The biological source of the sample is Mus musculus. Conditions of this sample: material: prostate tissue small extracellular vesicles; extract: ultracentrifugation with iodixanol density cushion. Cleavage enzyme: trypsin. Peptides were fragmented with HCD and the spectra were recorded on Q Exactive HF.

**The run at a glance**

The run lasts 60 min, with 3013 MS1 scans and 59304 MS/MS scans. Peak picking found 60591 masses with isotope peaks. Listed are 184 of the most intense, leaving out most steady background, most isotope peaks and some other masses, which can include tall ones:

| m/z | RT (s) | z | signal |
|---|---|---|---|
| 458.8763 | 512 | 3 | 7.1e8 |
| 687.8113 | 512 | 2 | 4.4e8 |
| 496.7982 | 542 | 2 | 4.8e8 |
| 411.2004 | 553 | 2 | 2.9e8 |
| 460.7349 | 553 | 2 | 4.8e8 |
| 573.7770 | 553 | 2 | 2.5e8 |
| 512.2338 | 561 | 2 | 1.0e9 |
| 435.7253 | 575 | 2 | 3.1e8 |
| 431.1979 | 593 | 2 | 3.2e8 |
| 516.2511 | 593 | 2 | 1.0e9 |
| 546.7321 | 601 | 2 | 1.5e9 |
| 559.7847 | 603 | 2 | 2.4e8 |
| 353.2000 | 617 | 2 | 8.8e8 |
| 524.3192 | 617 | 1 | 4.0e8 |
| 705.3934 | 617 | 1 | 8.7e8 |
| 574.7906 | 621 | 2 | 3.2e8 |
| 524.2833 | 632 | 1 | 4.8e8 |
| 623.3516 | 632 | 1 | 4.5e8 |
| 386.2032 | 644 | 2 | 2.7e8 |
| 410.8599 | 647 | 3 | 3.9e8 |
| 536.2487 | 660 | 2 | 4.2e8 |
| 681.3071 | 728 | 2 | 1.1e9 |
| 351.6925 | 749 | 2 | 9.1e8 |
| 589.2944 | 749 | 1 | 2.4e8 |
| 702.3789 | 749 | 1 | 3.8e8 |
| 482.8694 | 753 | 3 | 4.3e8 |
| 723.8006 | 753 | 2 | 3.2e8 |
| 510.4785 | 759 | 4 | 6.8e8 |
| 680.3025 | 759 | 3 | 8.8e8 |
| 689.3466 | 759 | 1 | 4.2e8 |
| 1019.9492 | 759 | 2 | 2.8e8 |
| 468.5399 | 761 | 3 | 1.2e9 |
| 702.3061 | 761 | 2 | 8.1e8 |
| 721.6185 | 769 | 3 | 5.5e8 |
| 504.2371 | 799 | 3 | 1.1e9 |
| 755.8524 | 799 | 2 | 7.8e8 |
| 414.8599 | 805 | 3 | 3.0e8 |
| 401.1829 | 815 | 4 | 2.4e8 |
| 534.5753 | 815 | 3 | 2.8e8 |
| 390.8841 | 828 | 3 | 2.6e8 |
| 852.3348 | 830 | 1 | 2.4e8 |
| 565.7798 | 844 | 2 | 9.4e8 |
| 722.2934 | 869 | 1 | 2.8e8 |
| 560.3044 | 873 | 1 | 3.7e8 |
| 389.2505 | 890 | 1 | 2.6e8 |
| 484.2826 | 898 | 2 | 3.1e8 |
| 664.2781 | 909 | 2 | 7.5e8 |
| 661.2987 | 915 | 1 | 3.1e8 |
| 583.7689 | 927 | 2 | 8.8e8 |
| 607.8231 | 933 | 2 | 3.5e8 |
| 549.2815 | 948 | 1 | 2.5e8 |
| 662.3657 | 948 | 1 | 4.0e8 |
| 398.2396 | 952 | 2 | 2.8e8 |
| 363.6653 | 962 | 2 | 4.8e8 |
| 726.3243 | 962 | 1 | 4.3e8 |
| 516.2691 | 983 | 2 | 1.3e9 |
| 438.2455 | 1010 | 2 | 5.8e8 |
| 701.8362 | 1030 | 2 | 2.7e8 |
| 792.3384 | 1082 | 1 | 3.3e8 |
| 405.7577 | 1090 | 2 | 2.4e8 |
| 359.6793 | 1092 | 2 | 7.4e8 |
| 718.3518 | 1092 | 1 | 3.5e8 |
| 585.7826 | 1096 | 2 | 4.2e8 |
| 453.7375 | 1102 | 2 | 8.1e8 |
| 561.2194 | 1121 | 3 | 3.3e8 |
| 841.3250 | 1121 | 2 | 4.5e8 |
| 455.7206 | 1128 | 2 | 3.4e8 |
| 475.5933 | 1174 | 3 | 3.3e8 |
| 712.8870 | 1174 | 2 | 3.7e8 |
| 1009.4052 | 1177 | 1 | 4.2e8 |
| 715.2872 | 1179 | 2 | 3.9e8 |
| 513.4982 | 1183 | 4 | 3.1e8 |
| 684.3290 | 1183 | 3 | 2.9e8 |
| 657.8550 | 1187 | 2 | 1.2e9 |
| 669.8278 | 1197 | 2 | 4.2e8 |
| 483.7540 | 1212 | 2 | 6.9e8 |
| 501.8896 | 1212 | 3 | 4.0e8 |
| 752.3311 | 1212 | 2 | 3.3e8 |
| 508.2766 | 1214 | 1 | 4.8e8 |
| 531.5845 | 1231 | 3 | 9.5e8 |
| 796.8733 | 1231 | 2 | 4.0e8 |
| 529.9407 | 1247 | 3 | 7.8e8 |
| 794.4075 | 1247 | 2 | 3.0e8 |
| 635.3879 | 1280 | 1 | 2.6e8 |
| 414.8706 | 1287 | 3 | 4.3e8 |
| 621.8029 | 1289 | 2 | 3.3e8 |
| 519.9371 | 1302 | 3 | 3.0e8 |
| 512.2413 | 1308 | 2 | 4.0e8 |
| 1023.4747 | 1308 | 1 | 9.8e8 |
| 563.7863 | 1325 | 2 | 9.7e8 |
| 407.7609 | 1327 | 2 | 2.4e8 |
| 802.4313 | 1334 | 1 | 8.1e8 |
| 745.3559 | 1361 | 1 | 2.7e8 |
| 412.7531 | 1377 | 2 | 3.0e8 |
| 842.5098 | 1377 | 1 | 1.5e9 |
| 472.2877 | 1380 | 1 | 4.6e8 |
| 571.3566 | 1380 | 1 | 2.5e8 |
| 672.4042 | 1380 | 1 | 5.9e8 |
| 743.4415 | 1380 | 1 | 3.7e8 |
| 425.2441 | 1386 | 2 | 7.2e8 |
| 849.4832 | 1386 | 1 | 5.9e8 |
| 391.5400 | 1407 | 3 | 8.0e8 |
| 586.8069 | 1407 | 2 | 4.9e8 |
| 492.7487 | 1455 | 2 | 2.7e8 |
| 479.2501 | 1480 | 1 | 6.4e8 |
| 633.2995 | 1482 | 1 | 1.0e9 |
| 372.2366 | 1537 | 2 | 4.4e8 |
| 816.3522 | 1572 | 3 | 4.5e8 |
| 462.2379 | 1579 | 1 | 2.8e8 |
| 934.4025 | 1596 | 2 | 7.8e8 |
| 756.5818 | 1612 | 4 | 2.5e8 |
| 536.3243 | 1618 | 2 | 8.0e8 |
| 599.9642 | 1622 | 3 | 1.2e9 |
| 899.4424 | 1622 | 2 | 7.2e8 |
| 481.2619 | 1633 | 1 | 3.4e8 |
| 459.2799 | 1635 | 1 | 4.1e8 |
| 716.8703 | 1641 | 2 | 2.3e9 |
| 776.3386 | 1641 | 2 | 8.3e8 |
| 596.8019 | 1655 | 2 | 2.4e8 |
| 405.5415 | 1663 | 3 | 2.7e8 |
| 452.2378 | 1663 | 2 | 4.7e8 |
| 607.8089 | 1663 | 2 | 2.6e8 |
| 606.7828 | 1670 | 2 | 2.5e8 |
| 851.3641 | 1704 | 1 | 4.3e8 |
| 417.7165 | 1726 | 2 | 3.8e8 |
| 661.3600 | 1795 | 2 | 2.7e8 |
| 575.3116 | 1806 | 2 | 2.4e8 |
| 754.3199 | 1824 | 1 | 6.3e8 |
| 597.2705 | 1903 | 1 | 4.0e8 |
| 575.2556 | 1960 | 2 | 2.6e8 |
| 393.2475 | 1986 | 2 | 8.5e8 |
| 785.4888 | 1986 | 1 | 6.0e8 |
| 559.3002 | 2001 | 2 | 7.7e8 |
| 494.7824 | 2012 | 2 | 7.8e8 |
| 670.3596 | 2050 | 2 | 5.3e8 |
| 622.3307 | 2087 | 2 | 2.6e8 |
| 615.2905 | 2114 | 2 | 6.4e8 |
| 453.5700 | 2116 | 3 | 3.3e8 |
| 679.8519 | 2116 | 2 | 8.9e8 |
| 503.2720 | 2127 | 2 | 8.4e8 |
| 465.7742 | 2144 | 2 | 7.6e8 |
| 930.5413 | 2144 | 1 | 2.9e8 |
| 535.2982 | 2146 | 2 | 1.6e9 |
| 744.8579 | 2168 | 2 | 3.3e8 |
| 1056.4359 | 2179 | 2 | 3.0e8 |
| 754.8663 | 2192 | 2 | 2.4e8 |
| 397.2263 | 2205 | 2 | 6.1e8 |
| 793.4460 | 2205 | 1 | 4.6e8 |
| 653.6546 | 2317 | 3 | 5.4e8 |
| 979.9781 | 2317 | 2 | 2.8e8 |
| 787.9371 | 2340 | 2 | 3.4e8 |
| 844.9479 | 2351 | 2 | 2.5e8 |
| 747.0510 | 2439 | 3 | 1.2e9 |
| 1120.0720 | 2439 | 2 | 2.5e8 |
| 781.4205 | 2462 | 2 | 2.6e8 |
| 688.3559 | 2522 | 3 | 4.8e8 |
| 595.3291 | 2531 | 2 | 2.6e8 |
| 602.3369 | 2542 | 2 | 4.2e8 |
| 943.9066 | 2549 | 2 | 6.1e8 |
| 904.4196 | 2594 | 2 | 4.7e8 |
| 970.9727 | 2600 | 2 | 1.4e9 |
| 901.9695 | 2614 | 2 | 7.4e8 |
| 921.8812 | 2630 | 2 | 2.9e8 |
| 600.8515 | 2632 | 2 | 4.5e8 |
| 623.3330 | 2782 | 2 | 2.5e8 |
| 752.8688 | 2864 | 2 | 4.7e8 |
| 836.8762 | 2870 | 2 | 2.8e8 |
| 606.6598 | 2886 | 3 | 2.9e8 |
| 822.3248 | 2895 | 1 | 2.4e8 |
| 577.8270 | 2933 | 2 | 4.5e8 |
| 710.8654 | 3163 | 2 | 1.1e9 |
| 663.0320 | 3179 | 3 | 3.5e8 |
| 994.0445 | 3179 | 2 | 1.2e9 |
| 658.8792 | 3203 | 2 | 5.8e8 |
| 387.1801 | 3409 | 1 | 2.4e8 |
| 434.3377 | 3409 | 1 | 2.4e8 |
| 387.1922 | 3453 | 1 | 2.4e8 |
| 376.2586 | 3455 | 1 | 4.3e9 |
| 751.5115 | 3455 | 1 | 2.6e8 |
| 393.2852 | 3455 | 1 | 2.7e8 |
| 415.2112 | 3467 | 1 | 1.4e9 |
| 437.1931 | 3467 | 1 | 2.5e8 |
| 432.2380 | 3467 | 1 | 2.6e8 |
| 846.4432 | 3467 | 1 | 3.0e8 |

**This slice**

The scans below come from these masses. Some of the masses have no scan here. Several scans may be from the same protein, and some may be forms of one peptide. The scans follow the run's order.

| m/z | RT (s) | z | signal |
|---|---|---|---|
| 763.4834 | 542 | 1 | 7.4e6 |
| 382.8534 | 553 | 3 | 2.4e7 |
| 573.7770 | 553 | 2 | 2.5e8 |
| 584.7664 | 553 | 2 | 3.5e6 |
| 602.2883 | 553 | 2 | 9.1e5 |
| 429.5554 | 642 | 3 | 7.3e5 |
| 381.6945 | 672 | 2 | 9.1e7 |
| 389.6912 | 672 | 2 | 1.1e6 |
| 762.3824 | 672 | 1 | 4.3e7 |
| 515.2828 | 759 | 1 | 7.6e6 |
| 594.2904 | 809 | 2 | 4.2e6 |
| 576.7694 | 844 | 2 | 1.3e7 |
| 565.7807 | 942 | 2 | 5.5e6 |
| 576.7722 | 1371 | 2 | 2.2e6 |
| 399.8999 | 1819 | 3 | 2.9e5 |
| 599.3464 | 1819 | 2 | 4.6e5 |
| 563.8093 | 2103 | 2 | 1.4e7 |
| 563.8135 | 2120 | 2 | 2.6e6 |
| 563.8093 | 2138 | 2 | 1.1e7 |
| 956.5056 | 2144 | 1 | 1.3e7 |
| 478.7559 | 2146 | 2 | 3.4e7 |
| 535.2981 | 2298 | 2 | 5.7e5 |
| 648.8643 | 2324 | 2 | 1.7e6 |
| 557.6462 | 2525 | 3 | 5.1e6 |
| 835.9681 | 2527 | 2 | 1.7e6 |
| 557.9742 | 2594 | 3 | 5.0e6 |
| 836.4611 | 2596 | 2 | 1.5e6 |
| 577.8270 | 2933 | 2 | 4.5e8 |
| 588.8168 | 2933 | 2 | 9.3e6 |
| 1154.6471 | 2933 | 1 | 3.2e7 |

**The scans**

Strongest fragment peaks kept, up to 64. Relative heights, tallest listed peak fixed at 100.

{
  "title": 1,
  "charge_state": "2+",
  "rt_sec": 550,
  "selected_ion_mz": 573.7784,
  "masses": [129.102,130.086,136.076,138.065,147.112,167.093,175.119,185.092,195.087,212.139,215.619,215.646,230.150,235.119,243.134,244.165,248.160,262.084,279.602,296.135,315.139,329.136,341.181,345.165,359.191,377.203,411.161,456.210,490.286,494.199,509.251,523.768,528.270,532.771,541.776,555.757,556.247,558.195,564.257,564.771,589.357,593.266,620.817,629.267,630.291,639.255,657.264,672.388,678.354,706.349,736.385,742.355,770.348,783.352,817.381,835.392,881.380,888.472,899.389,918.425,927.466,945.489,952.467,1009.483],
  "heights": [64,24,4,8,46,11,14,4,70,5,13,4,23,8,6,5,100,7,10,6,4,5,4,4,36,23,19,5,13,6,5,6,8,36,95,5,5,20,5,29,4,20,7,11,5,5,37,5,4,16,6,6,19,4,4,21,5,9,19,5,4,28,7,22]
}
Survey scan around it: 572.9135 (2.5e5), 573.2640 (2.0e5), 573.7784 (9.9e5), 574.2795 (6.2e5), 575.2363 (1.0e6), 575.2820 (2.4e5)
Fragment assignments:
  147.112 y1
  248.160 y2
  377.203 y3
  490.286 y4
  589.357 y5
  736.385 y6
  952.467 y8
  1009.483 y9
  195.087 b2
  296.135 b3
  411.161 b4
  558.195 b5
  279.602 b5++
  657.264 b6
  329.136 b6++
  770.348 b7
  899.389 b8
  129.102 y1-H2O
  130.086 y1-NH3
  230.150 y2-H2O
  359.191 y3-H2O
  672.388 y6-CH4SO
  945.489 y9-CH4SO
  494.199 b5-CH4SO
  593.266 b6-CH4SO
  639.255 b6-H2O
  706.349 b7-CH4SO
  835.392 b8-CH4SO
  881.380 b8-H2O
  167.093 a2
  629.267 a6
  742.355 a7
  541.776 parent-CH4SO++
  564.771 parent-H2O++
  243.134 int. IE
Match: HGTDM[+15.9949]VIETK
Match confidence: firm
Other contenders: none

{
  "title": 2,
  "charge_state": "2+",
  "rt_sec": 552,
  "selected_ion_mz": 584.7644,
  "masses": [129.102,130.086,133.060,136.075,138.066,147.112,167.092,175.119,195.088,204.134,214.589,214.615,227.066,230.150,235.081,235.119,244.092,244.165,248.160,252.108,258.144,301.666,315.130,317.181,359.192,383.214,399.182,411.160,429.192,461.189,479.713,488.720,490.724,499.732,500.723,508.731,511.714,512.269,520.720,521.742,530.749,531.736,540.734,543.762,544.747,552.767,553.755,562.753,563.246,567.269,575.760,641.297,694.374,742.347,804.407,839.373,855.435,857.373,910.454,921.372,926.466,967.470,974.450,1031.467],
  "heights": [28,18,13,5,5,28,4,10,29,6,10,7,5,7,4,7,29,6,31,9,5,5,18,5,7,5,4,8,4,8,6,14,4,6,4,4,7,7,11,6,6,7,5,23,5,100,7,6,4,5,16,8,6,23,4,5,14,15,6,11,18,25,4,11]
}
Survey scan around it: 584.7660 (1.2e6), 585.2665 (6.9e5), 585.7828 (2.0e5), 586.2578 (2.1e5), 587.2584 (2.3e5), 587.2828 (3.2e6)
Fragment assignments: no assignments
Match: no reliable match

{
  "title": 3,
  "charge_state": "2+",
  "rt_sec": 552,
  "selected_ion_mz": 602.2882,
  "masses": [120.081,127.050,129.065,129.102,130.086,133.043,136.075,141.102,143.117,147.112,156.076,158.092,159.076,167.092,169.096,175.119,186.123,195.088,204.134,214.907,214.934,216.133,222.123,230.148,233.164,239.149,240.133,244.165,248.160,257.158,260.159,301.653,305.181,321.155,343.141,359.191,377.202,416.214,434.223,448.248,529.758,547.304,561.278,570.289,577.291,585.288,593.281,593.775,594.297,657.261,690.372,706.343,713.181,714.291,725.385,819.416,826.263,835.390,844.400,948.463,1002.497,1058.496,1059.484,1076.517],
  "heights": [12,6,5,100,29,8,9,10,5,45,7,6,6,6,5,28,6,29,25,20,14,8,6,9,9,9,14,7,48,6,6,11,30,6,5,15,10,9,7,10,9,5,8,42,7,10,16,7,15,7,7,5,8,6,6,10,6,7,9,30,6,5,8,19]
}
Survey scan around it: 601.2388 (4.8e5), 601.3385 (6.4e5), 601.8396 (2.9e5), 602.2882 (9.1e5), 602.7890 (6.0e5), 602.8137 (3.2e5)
Relative to scan 1, the neutral mass is about 57.02 Da heavier. Shared peaks include scan 1's b2, b6, y1 and y2. Moved by the same mass: scan 1's y3 to 434.223, y4 to 547.304.
Fragment assignments:
  147.112 y1
  248.160 y2
  434.223 y3
  547.304 y4
  195.088 b2
  657.261 b6
  129.102 y1-H2O
  130.086 y1-NH3
  230.148 y2-H2O
  416.214 y3-H2O
  167.092 a2
  570.289 parent-CH4SO++
  593.281 parent-H2O++
  593.775 parent-NH3++
Match: HGTDM[+15.9949]VIE[+57.0215]TK
Match confidence: tentative
Other contenders: HGTD[+57.0215]M[+15.9949]VIETK (speculative)
Positional isomers that this scan does not fully resolve.

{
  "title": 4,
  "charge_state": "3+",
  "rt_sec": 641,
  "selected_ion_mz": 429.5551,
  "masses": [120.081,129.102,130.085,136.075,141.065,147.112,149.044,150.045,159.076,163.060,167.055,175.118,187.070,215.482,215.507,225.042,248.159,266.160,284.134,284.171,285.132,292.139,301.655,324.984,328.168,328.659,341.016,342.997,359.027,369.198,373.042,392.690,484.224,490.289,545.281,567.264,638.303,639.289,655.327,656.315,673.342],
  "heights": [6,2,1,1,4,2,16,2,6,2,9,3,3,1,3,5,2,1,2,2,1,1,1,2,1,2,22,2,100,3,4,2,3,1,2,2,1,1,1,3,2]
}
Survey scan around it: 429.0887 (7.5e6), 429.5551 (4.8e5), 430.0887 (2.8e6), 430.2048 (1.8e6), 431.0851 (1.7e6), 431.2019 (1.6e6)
Relative to scan 1, the neutral mass is about 140.10 Da heavier. The peaks in common include that scan's y1, y2 and y4.
Fragment assignments:
  147.112 y1
  248.159 y2
  490.289 y4
  567.264 b5
  284.134 b5++
  129.102 y1-H2O
  130.085 y1-NH3
Match: RHGTDMVIETK
Match confidence: tentative
Other contenders: none

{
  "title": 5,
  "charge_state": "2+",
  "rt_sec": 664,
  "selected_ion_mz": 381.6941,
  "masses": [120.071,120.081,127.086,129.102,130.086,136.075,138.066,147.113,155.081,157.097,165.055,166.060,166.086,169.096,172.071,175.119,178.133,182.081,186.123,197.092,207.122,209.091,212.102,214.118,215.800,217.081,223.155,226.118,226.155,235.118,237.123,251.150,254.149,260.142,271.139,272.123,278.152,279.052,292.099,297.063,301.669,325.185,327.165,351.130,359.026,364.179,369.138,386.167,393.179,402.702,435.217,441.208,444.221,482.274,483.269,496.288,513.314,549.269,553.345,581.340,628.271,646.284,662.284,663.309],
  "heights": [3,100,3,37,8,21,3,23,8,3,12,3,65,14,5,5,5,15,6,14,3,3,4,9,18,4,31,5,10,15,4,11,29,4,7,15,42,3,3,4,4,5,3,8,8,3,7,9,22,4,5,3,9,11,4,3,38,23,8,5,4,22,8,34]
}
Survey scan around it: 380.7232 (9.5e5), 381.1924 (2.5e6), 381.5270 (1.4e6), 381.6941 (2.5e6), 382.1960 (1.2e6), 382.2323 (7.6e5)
Fragment assignments:
  147.113 y1
  278.152 y2
  393.179 y3
  549.269 y5
  663.309 y6
  214.118 b2
  271.139 b3
  129.102 y1-H2O
  130.086 y1-NH3
  260.142 y2-H2O
  646.284 y6-NH3
  197.092 b2-NH3
  186.123 a2
  272.123 int. GVD
  386.167 int. NGVD
Match: VNGVDMK
Match confidence: firm
Other contenders: none

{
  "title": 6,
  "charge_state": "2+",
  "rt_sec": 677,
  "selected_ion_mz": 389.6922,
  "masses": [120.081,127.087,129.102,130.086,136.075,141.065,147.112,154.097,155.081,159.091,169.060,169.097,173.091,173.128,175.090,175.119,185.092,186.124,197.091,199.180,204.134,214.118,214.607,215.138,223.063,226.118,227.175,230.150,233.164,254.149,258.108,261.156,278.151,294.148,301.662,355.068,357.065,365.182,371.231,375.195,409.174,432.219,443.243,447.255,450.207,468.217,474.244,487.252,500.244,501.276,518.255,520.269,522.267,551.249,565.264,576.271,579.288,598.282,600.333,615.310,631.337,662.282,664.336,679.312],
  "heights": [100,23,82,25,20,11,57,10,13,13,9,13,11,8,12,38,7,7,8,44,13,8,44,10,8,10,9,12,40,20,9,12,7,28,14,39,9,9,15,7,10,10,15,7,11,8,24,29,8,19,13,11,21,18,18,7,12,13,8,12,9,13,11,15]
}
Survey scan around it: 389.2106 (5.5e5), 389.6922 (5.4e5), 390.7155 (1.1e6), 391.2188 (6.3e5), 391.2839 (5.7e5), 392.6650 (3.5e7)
Against scan 5, the neutral mass is about 16.00 Da heavier. Shared peaks include scan 5's b2 and y1. Moved by the same mass: that scan's y2 to 294.148, y3 to 409.174, y5 to 565.264, y6 to 679.312.
Fragment assignments:
  147.112 y1
  294.148 y2
  409.174 y3
  565.264 y5
  679.312 y6
  214.118 b2
  129.102 y1-H2O
  130.086 y1-NH3
  230.150 y2-CH4SO
  615.310 y6-CH4SO
  662.282 y6-NH3
  197.091 b2-NH3
  186.124 a2
Match: VNGVDM[+15.9949]K
Match confidence: firm
Other contenders: none

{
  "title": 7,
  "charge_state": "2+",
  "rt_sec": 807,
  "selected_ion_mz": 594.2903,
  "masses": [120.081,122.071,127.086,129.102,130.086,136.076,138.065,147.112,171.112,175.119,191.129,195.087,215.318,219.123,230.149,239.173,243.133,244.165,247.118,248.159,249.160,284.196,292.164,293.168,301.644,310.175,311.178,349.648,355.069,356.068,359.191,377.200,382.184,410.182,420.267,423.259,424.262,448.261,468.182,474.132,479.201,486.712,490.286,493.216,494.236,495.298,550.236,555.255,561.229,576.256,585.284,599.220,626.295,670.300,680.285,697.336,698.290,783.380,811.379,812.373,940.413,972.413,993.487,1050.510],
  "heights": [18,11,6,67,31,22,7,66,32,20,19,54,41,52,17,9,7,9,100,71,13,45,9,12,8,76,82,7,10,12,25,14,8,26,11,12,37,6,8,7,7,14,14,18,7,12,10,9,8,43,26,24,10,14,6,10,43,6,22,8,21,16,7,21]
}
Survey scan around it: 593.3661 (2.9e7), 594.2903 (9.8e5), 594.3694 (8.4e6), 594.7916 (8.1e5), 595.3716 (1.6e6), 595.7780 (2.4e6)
Compared with scan 1, this peptide measures about 41.02 Da heavier. Recurring here: that scan's b2, y1, y2, y3 and y4. Moved by the same mass, divided by the ion's charge: scan 1's b5 to 599.220, b6 to 698.290, b6++ to 349.648, b7 to 811.379, b8 to 940.413.
Fragment assignments:
  147.112 y1
  248.159 y2
  377.200 y3
  490.286 y4
  993.487 y8
  1050.510 y9
  195.087 b2
  468.182 b4
  599.220 b5
  698.290 b6
  349.648 b6++
  811.379 b7
  940.413 b8
  129.102 y1-H2O
  130.086 y1-NH3
  230.149 y2-H2O
  359.191 y3-H2O
  680.285 b6-H2O
  670.300 a6
  783.380 a7
  585.284 parent-H2O++
Match: HGTD[+57.0215]MVIETK
Match confidence: fair
Other contenders: none

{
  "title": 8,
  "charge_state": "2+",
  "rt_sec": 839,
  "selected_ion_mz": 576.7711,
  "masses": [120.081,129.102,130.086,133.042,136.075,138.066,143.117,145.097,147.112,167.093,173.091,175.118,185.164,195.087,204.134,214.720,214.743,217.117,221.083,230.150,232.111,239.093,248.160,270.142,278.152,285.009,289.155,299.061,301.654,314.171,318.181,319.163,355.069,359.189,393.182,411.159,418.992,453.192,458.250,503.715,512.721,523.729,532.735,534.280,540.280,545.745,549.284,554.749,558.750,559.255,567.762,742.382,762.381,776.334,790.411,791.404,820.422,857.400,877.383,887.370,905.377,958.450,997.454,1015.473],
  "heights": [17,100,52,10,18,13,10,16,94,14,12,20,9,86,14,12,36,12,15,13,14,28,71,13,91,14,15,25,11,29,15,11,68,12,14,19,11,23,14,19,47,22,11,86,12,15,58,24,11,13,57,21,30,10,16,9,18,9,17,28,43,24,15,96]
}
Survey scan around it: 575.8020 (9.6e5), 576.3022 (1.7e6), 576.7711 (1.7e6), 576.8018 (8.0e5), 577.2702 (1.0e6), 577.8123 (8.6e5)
Relative to scan 1, the neutral mass is about 5.99 Da heavier. Shared peaks include scan 1's b2, b4, y1 and y2. Moved by the same mass: scan 1's b8 to 905.377, y6 to 742.382, y8 to 958.450, y9 to 1015.473.
Fragment assignments:
  147.112 y1
  248.160 y2
  742.382 y6
  857.400 y7
  958.450 y8
  1015.473 y9
  195.087 b2
  411.159 b4
  905.377 b8
  453.192 b8++
  503.715 b9++
  129.102 y1-H2O
  130.086 y1-NH3
  230.150 y2-H2O
  997.454 y9-H2O
  887.370 b8-H2O
  167.093 a2
  877.383 a8
  567.762 parent-H2O++
Match: HGTDMVIETK plus a sodium ion in place of a proton (+21.982 Da), site not determined
Match confidence: good
Other contenders: none

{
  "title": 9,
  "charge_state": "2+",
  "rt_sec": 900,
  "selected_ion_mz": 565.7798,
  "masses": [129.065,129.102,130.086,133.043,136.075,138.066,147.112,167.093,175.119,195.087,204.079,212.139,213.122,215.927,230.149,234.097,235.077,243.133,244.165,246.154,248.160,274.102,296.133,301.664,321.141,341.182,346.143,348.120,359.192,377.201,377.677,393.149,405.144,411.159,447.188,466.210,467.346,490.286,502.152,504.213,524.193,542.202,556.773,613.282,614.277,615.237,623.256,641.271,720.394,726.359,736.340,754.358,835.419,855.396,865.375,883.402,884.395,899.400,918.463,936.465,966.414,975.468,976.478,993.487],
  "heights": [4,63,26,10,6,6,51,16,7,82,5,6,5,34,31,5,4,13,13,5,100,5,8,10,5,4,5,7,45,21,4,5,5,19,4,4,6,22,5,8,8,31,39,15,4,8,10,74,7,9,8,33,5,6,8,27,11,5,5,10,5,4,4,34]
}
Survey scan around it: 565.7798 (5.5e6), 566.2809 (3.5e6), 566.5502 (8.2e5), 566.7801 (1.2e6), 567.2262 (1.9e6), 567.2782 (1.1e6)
Compared with scan 1, the neutral mass is about 16.00 Da lighter. The peaks in common include scan 1's b2, b3, b4, y1, y2, y3 and y4. Shifted by that mass, divided by the ion's charge: scan 1's b5 to 542.202, b6 to 641.271, b6++ to 321.141, b7 to 754.358, b8 to 883.402.
Fragment assignments:
  147.112 y1
  248.160 y2
  377.201 y3
  490.286 y4
  720.394 y6
  835.419 y7
  936.465 y8
  993.487 y9
  195.087 b2
  296.133 b3
  411.159 b4
  542.202 b5
  641.271 b6
  321.141 b6++
  754.358 b7
  377.677 b7++
  883.402 b8
  129.102 y1-H2O
  130.086 y1-NH3
  230.149 y2-H2O
  359.192 y3-H2O
  918.463 y8-H2O
  975.468 y9-H2O
  976.478 y9-NH3
  393.149 b4-H2O
  524.193 b5-H2O
  623.256 b6-H2O
  736.340 b7-H2O
  865.375 b8-H2O
  167.093 a2
  726.359 a7
  855.396 a8
  556.773 parent-H2O++
  243.133 int. IE
  274.102 int. GTD
  346.143 int. DMV
  348.120 int. TDM
  405.144 int. GTDM
  447.188 int. TDMV
Match: HGTDMVIETK
Match confidence: firm
Other contenders: none

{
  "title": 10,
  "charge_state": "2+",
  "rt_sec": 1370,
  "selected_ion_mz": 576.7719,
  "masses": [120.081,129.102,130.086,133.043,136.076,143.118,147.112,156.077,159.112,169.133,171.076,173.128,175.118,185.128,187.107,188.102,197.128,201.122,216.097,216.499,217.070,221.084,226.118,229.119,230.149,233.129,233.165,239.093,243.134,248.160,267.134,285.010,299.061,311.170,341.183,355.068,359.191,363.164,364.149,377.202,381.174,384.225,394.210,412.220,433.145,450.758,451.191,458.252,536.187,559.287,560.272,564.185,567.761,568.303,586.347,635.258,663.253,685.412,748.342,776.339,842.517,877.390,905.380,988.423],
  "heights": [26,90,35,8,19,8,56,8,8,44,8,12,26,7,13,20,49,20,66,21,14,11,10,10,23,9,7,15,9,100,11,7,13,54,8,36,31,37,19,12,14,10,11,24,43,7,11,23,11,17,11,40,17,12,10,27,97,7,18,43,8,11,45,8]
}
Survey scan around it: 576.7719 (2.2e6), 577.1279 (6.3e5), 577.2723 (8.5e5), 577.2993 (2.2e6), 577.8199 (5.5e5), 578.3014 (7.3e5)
Same precursor as scan 8, but 9 min later. A modification may sit on another residue here, which would move the fragments between the two sites. The peaks in common include that scan's b8, y1 and y2.
Fragment assignments:
  147.112 y1
  248.160 y2
  377.202 y3
  433.145 b4
  564.185 b5
  663.253 b6
  776.339 b7
  905.380 b8
  129.102 y1-H2O
  130.086 y1-NH3
  230.149 y2-H2O
  359.191 y3-H2O
  988.423 b9-H2O
  536.187 a5
  635.258 a6
  748.342 a7
  877.390 a8
  567.761 parent-H2O++
Match: HGTDMVIETK and a sodium ion in place of a proton (+21.982 Da), position not fixed by the fragments
Match confidence: good
Other contenders: none

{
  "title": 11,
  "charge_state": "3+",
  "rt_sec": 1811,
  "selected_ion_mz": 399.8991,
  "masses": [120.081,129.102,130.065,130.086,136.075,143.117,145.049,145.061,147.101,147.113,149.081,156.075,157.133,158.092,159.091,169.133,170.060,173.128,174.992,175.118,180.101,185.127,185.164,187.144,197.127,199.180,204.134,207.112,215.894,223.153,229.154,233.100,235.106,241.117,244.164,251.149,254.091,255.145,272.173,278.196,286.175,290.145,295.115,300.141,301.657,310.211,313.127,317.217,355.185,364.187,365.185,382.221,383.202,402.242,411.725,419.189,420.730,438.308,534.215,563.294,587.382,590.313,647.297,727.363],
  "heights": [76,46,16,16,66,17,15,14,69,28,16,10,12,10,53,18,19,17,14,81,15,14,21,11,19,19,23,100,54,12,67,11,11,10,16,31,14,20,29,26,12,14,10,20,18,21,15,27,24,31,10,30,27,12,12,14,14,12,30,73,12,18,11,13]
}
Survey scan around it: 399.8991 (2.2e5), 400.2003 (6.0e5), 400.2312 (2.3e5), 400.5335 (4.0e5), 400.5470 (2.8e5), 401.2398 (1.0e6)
Fragment assignments:
  175.118 y1
  290.145 y2
  419.189 y3
  534.215 y4
  647.297 y5
  438.308 b4
  158.092 y1-NH3
Match: KLPVLLDEDR
Match confidence: good
Other contenders: none

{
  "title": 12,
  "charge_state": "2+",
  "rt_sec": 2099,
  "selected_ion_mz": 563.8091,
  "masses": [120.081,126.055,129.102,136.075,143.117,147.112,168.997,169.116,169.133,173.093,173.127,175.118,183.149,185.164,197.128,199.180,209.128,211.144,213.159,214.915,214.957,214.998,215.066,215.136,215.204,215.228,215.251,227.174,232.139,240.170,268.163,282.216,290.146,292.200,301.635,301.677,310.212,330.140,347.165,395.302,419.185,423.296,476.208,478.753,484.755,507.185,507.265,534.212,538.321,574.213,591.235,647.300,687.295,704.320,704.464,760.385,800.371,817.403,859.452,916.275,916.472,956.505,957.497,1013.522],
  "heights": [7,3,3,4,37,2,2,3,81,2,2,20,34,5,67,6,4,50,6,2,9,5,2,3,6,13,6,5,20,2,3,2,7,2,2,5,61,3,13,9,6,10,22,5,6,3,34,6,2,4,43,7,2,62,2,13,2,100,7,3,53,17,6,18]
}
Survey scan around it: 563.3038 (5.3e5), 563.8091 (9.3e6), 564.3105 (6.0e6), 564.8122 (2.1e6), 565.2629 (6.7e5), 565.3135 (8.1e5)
Fragment assignments:
  175.118 y1
  347.165 y2
  476.208 y3
  591.235 y4
  704.320 y5
  817.403 y6
  916.472 y7
  1013.522 y8
  507.265 y8++
  211.144 b2
  310.212 b3
  423.296 b4
  330.140 y2-NH3
  574.213 y4-NH3
  687.295 y5-NH3
  800.371 y6-NH3
  292.200 b3-H2O
  183.149 a2
  282.216 a3
  395.302 a4
  169.133 int. PV-CO
  185.164 int. VL-CO
  197.128 int. PV
  199.180 int. LL-CO
  213.159 int. VL
  227.174 int. LL
  538.321 int. PVLLD
Match: LPVLLDED[+57.0215]R
Match confidence: fair
Other contenders: LPVLLDE[+57.0215]DR (speculative)
Positional isomers that this scan does not fully resolve.

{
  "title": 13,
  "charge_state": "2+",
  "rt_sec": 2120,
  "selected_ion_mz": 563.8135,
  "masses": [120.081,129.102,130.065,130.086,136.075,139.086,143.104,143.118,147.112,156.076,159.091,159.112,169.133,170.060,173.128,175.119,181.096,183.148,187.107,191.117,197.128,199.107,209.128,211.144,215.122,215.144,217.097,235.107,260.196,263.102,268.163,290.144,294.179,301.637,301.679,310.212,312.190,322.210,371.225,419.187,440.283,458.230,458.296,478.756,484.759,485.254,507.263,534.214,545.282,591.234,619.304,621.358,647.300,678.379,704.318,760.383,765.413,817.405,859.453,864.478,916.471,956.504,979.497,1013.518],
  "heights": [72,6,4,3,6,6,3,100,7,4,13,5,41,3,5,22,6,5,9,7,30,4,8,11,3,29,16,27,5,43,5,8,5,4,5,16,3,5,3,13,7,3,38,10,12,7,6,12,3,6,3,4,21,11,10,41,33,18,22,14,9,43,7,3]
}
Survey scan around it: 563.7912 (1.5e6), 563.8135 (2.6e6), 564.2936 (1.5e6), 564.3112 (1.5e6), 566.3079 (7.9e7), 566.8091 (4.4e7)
Fragment assignments:
  175.119 y1
  290.144 y2
  419.187 y3
  591.234 y4
  704.318 y5
  817.405 y6
  916.471 y7
  1013.518 y8
  507.263 y8++
  211.144 b2
  310.212 b3
  183.148 a2
Match: LPVLLD[+57.0215]EDR
Match confidence: speculative
Other contenders: none

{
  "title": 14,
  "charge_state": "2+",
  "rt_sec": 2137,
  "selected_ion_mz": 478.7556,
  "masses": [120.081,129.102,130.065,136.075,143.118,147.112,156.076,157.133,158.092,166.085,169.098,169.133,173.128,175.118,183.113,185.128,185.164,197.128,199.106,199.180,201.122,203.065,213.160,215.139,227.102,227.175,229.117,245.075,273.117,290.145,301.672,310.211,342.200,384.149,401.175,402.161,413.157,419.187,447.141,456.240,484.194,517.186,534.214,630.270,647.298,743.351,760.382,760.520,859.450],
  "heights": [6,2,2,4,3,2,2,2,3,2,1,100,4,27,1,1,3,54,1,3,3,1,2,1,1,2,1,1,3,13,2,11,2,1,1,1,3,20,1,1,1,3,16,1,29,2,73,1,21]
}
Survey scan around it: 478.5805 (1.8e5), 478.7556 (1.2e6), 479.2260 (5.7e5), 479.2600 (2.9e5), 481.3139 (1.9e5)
Relative to scan 11, this peptide measures about 241.18 Da lighter. Shared peaks include scan 11's y1, y2, y3, y4 and y5. Shifted by that mass: that scan's b4 to 197.128 (b2 here).
Fragment assignments:
  175.118 y1
  290.145 y2
  419.187 y3
  534.214 y4
  647.298 y5
  760.382 y6
  859.450 y7
  197.128 b2
  310.211 b3
  158.092 y1-NH3
  273.117 y2-NH3
  401.175 y3-H2O
  402.161 y3-NH3
  517.186 y4-NH3
  630.270 y5-NH3
  743.351 y6-NH3
  169.133 a2
  185.164 int. VL-CO
  199.180 int. LL-CO
  201.122 int. LD-CO
  213.160 int. VL
  227.175 int. LL
  229.117 int. LD
  245.075 int. DE
  342.200 int. LLD
Match: PVLLDEDR
Match confidence: firm
Other contenders: none

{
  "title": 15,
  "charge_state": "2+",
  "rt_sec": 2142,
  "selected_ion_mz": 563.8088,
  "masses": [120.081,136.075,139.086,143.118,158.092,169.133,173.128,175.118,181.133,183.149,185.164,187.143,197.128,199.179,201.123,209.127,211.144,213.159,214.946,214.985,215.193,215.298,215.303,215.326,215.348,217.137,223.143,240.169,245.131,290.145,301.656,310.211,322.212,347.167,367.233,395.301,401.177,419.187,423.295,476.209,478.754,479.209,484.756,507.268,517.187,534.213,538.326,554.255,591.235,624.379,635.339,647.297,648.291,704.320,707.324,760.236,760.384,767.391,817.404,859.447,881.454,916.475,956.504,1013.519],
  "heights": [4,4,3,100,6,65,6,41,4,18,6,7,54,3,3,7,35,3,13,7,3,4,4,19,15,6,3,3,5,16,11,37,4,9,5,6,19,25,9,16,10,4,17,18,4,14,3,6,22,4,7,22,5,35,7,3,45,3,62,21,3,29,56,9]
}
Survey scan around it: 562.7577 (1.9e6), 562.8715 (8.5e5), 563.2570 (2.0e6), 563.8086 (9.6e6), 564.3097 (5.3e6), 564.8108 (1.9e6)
Relative to scan 11, the neutral mass is about 71.07 Da lighter. Shared peaks include that scan's y1, y2 and y3.
Fragment assignments:
  175.118 y1
  290.145 y2
  419.187 y3
  591.235 y4
  704.320 y5
  817.404 y6
  916.475 y7
  1013.519 y8
  507.268 y8++
  211.144 b2
  310.211 b3
  423.295 b4
  158.092 y1-NH3
  401.177 y3-H2O
  183.149 a2
  395.301 a4
Match: LPVLLD[+57.0215]EDR
Match confidence: tentative
Other contenders: LPVLLDE[+57.0215]DR (speculative); LPVLLDED[+57.0215]R (speculative)
Positional isomers that this scan does not fully resolve.

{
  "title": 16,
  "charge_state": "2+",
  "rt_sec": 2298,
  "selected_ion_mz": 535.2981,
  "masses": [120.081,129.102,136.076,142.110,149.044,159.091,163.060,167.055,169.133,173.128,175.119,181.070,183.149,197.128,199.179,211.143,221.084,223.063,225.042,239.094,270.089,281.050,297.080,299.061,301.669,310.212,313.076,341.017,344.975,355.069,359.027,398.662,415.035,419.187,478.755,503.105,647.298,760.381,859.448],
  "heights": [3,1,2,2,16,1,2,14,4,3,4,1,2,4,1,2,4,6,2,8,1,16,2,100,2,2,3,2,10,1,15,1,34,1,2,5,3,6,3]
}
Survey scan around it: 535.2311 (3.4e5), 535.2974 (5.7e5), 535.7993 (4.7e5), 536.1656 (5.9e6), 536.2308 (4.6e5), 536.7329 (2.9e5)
Compared with scan 14, the neutral mass is about 113.08 Da heavier. Shared peaks include scan 14's y1, y3, y5, y6 and y7. Moved by the same mass: that scan's b2 to 310.212 (b3 here).
Fragment assignments:
  175.119 y1
  419.187 y3
  647.298 y5
  760.381 y6
  859.448 y7
  478.755 y8++
  211.143 b2
  310.212 b3
  183.149 a2
Match: LPVLLDEDR
Match confidence: good
Other contenders: none

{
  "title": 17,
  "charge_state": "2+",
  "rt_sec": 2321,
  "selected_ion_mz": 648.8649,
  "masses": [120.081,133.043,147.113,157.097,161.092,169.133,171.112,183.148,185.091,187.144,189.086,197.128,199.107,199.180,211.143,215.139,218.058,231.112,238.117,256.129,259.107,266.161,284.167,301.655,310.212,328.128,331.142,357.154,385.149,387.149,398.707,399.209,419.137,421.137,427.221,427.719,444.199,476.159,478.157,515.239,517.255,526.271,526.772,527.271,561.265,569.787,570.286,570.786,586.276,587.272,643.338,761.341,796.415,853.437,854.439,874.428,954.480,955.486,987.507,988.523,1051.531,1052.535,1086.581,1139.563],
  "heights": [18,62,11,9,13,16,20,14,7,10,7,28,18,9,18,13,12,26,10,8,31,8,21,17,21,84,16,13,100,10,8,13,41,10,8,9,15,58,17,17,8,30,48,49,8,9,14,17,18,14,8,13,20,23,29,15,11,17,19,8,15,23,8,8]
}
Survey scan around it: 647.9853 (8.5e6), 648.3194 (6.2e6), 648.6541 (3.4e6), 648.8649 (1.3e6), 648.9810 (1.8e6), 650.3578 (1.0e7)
Compared with scan 16, this peptide measures about 227.13 Da heavier. The peaks in common include that scan's b2 and b3. Shifted by that mass: scan 16's y5 to 874.428 (y7 here), y6 to 987.507 (y8 here), y7 to 1086.581 (y9 here).
Fragment assignments:
  761.341 y6
  874.428 y7
  987.507 y8
  1086.581 y9
  211.143 b2
  310.212 b3
  183.148 a2
Match: LPVLLDEDRVQ
Match confidence: tentative
Other contenders: none

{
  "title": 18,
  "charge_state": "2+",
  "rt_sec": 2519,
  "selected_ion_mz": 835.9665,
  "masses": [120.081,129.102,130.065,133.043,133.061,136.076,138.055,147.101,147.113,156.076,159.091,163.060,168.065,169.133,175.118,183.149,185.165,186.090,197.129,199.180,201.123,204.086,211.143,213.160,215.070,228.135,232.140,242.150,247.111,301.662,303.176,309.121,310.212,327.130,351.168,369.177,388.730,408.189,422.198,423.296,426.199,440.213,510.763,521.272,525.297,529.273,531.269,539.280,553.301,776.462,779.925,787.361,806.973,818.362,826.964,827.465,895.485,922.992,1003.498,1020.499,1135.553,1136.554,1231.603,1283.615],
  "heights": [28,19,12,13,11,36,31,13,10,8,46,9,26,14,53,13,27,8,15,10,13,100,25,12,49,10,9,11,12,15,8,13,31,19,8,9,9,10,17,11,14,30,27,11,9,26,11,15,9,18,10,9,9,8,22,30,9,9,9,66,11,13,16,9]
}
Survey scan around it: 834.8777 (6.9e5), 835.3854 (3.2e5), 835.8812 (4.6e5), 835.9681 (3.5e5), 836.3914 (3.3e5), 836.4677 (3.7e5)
Relative to scan 16, this peptide measures about 601.34 Da heavier. Shared peaks include scan 16's b2, b3 and y1.
Fragment assignments:
  175.118 y1
  776.462 y6
  510.763 y8++
  1135.553 y9
  211.143 b2
  310.212 b3
  423.296 b4
  895.485 b8
  1003.498 y8-NH3
  1231.603 y10-NH3
  183.149 a2
  826.964 parent-H2O++
  827.465 parent-NH3++
  120.081 immonium F
  1136.554 y9 iso1
Match: LPVLLDEDRVQAFR
Match confidence: firm
Other contenders: none

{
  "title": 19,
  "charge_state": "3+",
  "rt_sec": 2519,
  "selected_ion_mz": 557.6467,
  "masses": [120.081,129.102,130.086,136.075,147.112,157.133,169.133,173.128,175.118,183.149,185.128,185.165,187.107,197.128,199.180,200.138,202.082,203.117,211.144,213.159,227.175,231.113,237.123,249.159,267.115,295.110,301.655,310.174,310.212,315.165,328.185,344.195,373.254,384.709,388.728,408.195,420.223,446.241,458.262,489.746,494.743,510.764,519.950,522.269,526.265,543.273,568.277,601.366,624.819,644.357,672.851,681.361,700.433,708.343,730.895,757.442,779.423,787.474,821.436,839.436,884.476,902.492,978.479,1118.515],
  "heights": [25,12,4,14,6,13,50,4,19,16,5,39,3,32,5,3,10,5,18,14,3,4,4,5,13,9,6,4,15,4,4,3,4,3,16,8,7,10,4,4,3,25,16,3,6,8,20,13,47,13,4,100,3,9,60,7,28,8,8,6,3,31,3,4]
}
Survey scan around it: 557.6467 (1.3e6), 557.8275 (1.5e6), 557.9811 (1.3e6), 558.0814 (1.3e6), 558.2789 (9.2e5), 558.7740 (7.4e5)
The same neutral mass as scan 18, in a different charge state and at about the same time. The peaks in common include scan 18's b2, b3, y1 and y8++.
Fragment assignments:
  175.118 y1
  388.728 y6++
  446.241 y7++
  510.764 y8++
  568.277 y9++
  624.819 y10++
  681.361 y11++
  730.895 y12++
  779.423 y13++
  519.950 y13+++
  211.144 b2
  310.212 b3
  1118.515 y9-NH3
  672.851 y11-NH3++
  183.149 a2
  169.133 int. PV-CO
  185.165 int. VL-CO
  197.128 int. PV
  199.180 int. LL-CO
  213.159 int. VL
  227.175 int. LL
  120.081 immonium F
Match: LPVLLDEDRVQAFR
Match confidence: firm
Other contenders: none

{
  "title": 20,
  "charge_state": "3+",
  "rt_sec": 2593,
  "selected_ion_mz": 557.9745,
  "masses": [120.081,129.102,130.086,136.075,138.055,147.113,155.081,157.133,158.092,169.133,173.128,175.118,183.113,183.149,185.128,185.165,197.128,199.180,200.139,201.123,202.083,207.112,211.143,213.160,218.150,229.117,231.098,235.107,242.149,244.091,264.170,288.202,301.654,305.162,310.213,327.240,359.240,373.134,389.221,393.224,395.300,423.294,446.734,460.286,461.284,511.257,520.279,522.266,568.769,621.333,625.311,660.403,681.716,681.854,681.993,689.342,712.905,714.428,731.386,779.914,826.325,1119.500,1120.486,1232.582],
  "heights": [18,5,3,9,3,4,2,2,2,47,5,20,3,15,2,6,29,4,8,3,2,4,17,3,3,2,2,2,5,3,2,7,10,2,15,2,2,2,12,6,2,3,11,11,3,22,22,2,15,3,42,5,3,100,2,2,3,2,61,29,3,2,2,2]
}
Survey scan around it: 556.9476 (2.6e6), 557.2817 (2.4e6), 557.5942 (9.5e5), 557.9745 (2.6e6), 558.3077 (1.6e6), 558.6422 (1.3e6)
Against scan 18, the neutral mass is about 0.98 Da heavier. The peaks in common include scan 18's b2, b3, b4 and y1. Moved by the same mass, divided by the ion's charge: that scan's y8++ to 511.257.
Fragment assignments:
  175.118 y1
  393.224 y3
  522.266 y4
  621.333 y5
  389.221 y6++
  446.734 y7++
  511.257 y8++
  568.769 y9++
  625.311 y10++
  681.854 y11++
  731.386 y12++
  779.914 y13++
  520.279 y13+++
  211.143 b2
  310.213 b3
  423.294 b4
  158.092 y1-NH3
  305.162 y2-NH3
  1119.500 y9-NH3
  1232.582 y10-NH3
  183.149 a2
  395.300 a4
  169.133 int. PV-CO
  185.165 int. VL-CO
  197.128 int. PV
  201.123 int. LD-CO
  213.160 int. VL
  229.117 int. LD
  120.081 immonium F
Match: LPVLLDEDRVQ[+0.9840]AFR
Match confidence: firm
Other contenders: none

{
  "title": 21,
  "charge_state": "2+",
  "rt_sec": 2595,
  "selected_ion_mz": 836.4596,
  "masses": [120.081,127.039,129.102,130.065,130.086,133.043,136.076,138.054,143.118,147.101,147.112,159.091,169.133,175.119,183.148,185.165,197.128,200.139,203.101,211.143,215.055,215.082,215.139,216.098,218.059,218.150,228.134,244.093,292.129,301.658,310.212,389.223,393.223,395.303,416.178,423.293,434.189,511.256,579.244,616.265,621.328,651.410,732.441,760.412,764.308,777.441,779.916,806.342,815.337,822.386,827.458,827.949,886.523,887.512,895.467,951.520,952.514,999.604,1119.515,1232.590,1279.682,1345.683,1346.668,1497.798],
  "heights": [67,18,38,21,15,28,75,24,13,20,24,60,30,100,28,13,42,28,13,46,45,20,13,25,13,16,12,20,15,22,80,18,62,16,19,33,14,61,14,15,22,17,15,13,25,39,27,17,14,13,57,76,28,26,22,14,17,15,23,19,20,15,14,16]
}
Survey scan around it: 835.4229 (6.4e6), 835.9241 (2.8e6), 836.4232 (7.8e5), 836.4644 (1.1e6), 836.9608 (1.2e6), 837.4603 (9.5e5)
Same neutral mass as scan 20, at another charge and at about the same time. The peaks in common include scan 20's b2, b3, b4, y1, y3, y5, y8++ and y13++.
Fragment assignments:
  175.119 y1
  393.223 y3
  621.328 y5
  777.441 y6
  511.256 y8++
  779.916 y13++
  211.143 b2
  310.212 b3
  423.293 b4
  651.410 b6
  895.467 b8
  1279.682 b11
  1497.798 b13
  760.412 y6-NH3
  1119.515 y9-NH3
  1232.590 y10-NH3
  1345.683 y11-NH3
  183.148 a2
  395.303 a4
  827.458 parent-H2O++
  827.949 parent-NH3++
  169.133 int. PV-CO
  197.128 int. PV
  120.081 immonium F
Match: LPVLLDEDRVQ[+0.9840]AFR
Match confidence: firm
Other contenders: none

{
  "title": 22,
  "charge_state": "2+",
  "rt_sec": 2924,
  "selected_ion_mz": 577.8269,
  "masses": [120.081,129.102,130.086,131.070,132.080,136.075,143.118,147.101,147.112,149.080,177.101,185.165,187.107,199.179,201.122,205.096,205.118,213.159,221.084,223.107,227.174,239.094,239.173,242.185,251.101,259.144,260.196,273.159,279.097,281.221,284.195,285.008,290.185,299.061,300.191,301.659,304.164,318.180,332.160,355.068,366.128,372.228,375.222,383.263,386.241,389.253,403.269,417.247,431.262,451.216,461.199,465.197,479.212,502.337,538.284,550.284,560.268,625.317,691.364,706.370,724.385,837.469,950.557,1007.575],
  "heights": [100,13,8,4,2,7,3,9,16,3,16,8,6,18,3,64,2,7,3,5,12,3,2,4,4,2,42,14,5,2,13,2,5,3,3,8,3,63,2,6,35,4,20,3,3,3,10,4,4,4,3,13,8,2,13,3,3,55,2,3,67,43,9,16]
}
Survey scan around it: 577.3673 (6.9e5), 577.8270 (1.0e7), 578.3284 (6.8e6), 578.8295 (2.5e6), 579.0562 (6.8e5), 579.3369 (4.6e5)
Fragment assignments:
  147.112 y1
  260.196 y2
  375.222 y3
  538.284 y4
  625.317 y5
  724.385 y6
  837.469 y7
  950.557 y8
  1007.575 y9
  205.096 b2
  318.180 b3
  431.262 b4
  129.102 y1-H2O
  130.086 y1-NH3
  242.185 y2-H2O
  706.370 y6-H2O
  177.101 a2
  290.185 a3
  403.269 a4
  185.165 int. LV-CO
  187.107 int. VS
  199.179 int. LL-CO
  213.159 int. LV
  223.107 int. SY-CO
  227.174 int. LL
  251.101 int. SY
  279.097 int. YD
  284.195 int. GLL
  300.191 int. LVS
  366.128 int. SYD
  383.263 int. GLLV
  465.197 int. VSYD
  479.212 int. SYDL
  120.081 immonium F
  136.075 immonium Y
Match: FGLLVSYDLK
Match confidence: firm
Other contenders: none

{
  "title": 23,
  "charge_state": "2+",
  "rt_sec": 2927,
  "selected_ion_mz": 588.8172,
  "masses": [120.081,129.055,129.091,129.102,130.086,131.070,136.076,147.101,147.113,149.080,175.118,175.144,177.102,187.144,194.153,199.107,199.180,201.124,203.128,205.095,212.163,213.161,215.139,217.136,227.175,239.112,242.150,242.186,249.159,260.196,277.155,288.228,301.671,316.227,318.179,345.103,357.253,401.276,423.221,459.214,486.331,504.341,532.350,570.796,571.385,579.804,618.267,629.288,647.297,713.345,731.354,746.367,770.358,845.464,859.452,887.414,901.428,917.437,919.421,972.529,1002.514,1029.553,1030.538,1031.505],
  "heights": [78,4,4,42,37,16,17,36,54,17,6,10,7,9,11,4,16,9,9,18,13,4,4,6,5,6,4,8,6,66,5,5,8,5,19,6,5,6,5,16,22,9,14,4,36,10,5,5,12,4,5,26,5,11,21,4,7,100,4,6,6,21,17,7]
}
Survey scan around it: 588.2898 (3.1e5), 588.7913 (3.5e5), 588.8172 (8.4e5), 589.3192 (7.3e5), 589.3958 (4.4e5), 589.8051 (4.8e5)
Compared with scan 22, this peptide measures about 21.98 Da heavier. The peaks in common include that scan's b2, b3, y1 and y2. Shifted by that mass: that scan's y5 to 647.297, y6 to 746.367, y7 to 859.452, y8 to 972.529, y9 to 1029.553.
Fragment assignments:
  147.113 y1
  260.196 y2
  647.297 y5
  746.367 y6
  859.452 y7
  972.529 y8
  1029.553 y9
  205.095 b2
  318.179 b3
  917.437 b8
  129.102 y1-H2O
  130.086 y1-NH3
  242.186 y2-H2O
  629.288 y5-H2O
  177.102 a2
  579.804 parent-H2O++
  199.180 int. LL-CO
  213.161 int. LV
  227.175 int. LL
  120.081 immonium F
  136.076 immonium Y
Match: FGLLVSYDLK with a sodium ion in place of a proton (+21.982 Da) (unlocalised)
Match confidence: good
Other contenders: none

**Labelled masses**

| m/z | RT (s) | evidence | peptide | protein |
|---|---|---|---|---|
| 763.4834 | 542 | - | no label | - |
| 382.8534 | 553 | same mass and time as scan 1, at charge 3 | HGTDM[+15.9949]VIETK | Fcgbpl1 |
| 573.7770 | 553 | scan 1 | HGTDM[+15.9949]VIETK | Fcgbpl1 |
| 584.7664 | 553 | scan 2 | no label | - |
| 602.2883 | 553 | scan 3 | HGTDM[+15.9949]VIE[+57.0215]TK (uncertain) | Fcgbpl1, if the peptide is right |
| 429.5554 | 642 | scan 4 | RHGTDMVIETK (uncertain) | Fcgbpl1, if the peptide is right |
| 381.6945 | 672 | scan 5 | VNGVDMK | Fcgbpl1 |
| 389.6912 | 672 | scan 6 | VNGVDM[+15.9949]K | Fcgbpl1 |
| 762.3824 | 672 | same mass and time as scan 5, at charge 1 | VNGVDMK | Fcgbpl1 |
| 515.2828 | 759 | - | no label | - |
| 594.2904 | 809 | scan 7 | HGTD[+57.0215]MVIETK (uncertain) | Fcgbpl1, if the peptide is right |
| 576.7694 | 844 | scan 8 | HGTDMVIETK, carrying a sodium ion in place of a proton (+21.982 Da) at an undetermined site | Fcgbpl1 |
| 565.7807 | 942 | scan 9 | HGTDMVIETK | Fcgbpl1 |
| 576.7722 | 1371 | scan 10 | HGTDMVIETK plus a sodium ion in place of a proton (+21.982 Da), site not determined | Fcgbpl1 |
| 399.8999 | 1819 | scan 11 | KLPVLLDEDR | Fcgbpl1 |
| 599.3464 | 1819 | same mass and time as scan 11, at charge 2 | KLPVLLDEDR | Fcgbpl1 |
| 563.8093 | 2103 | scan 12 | LPVLLDED[+57.0215]R (uncertain) | Fcgbpl1, if the peptide is right |
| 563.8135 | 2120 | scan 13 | LPVLLD[+57.0215]EDR (only a guess) | Fcgbpl1, if the peptide is right |
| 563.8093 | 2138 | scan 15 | LPVLLD[+57.0215]EDR (uncertain) | Fcgbpl1, if the peptide is right |
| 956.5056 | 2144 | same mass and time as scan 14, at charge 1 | PVLLDEDR | Fcgbpl1 |
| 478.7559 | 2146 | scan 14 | PVLLDEDR | Fcgbpl1 |
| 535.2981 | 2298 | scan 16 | LPVLLDEDR | Fcgbpl1 |
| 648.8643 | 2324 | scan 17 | LPVLLDEDRVQ (uncertain) | Fcgbpl1, if the peptide is right |
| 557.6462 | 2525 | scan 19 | LPVLLDEDRVQAFR | Fcgbpl1 |
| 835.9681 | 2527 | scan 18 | LPVLLDEDRVQAFR | Fcgbpl1 |
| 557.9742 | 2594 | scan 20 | LPVLLDEDRVQ[+0.9840]AFR | Fcgbpl1 |
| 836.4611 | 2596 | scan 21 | LPVLLDEDRVQ[+0.9840]AFR | Fcgbpl1 |
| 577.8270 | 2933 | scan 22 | FGLLVSYDLK | Fcgbpl1 |
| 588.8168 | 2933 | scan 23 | FGLLVSYDLK + a sodium ion in place of a proton (+21.982 Da) (site open) | Fcgbpl1 |
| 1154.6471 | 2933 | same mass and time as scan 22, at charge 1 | FGLLVSYDLK | Fcgbpl1 |

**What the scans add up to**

- Scans 1, 5, 6, 8, 9, 10, 11, 14, 16, 18, 19, 20, 21, 22 and 23: 7 peptides of Mucin-2 (Fcgbpl1, E9PVG8). These scans cover residues 913-953 of its 2581 residues. Scans 3, 4, 7, 12, 13, 15 and 17 may belong here too.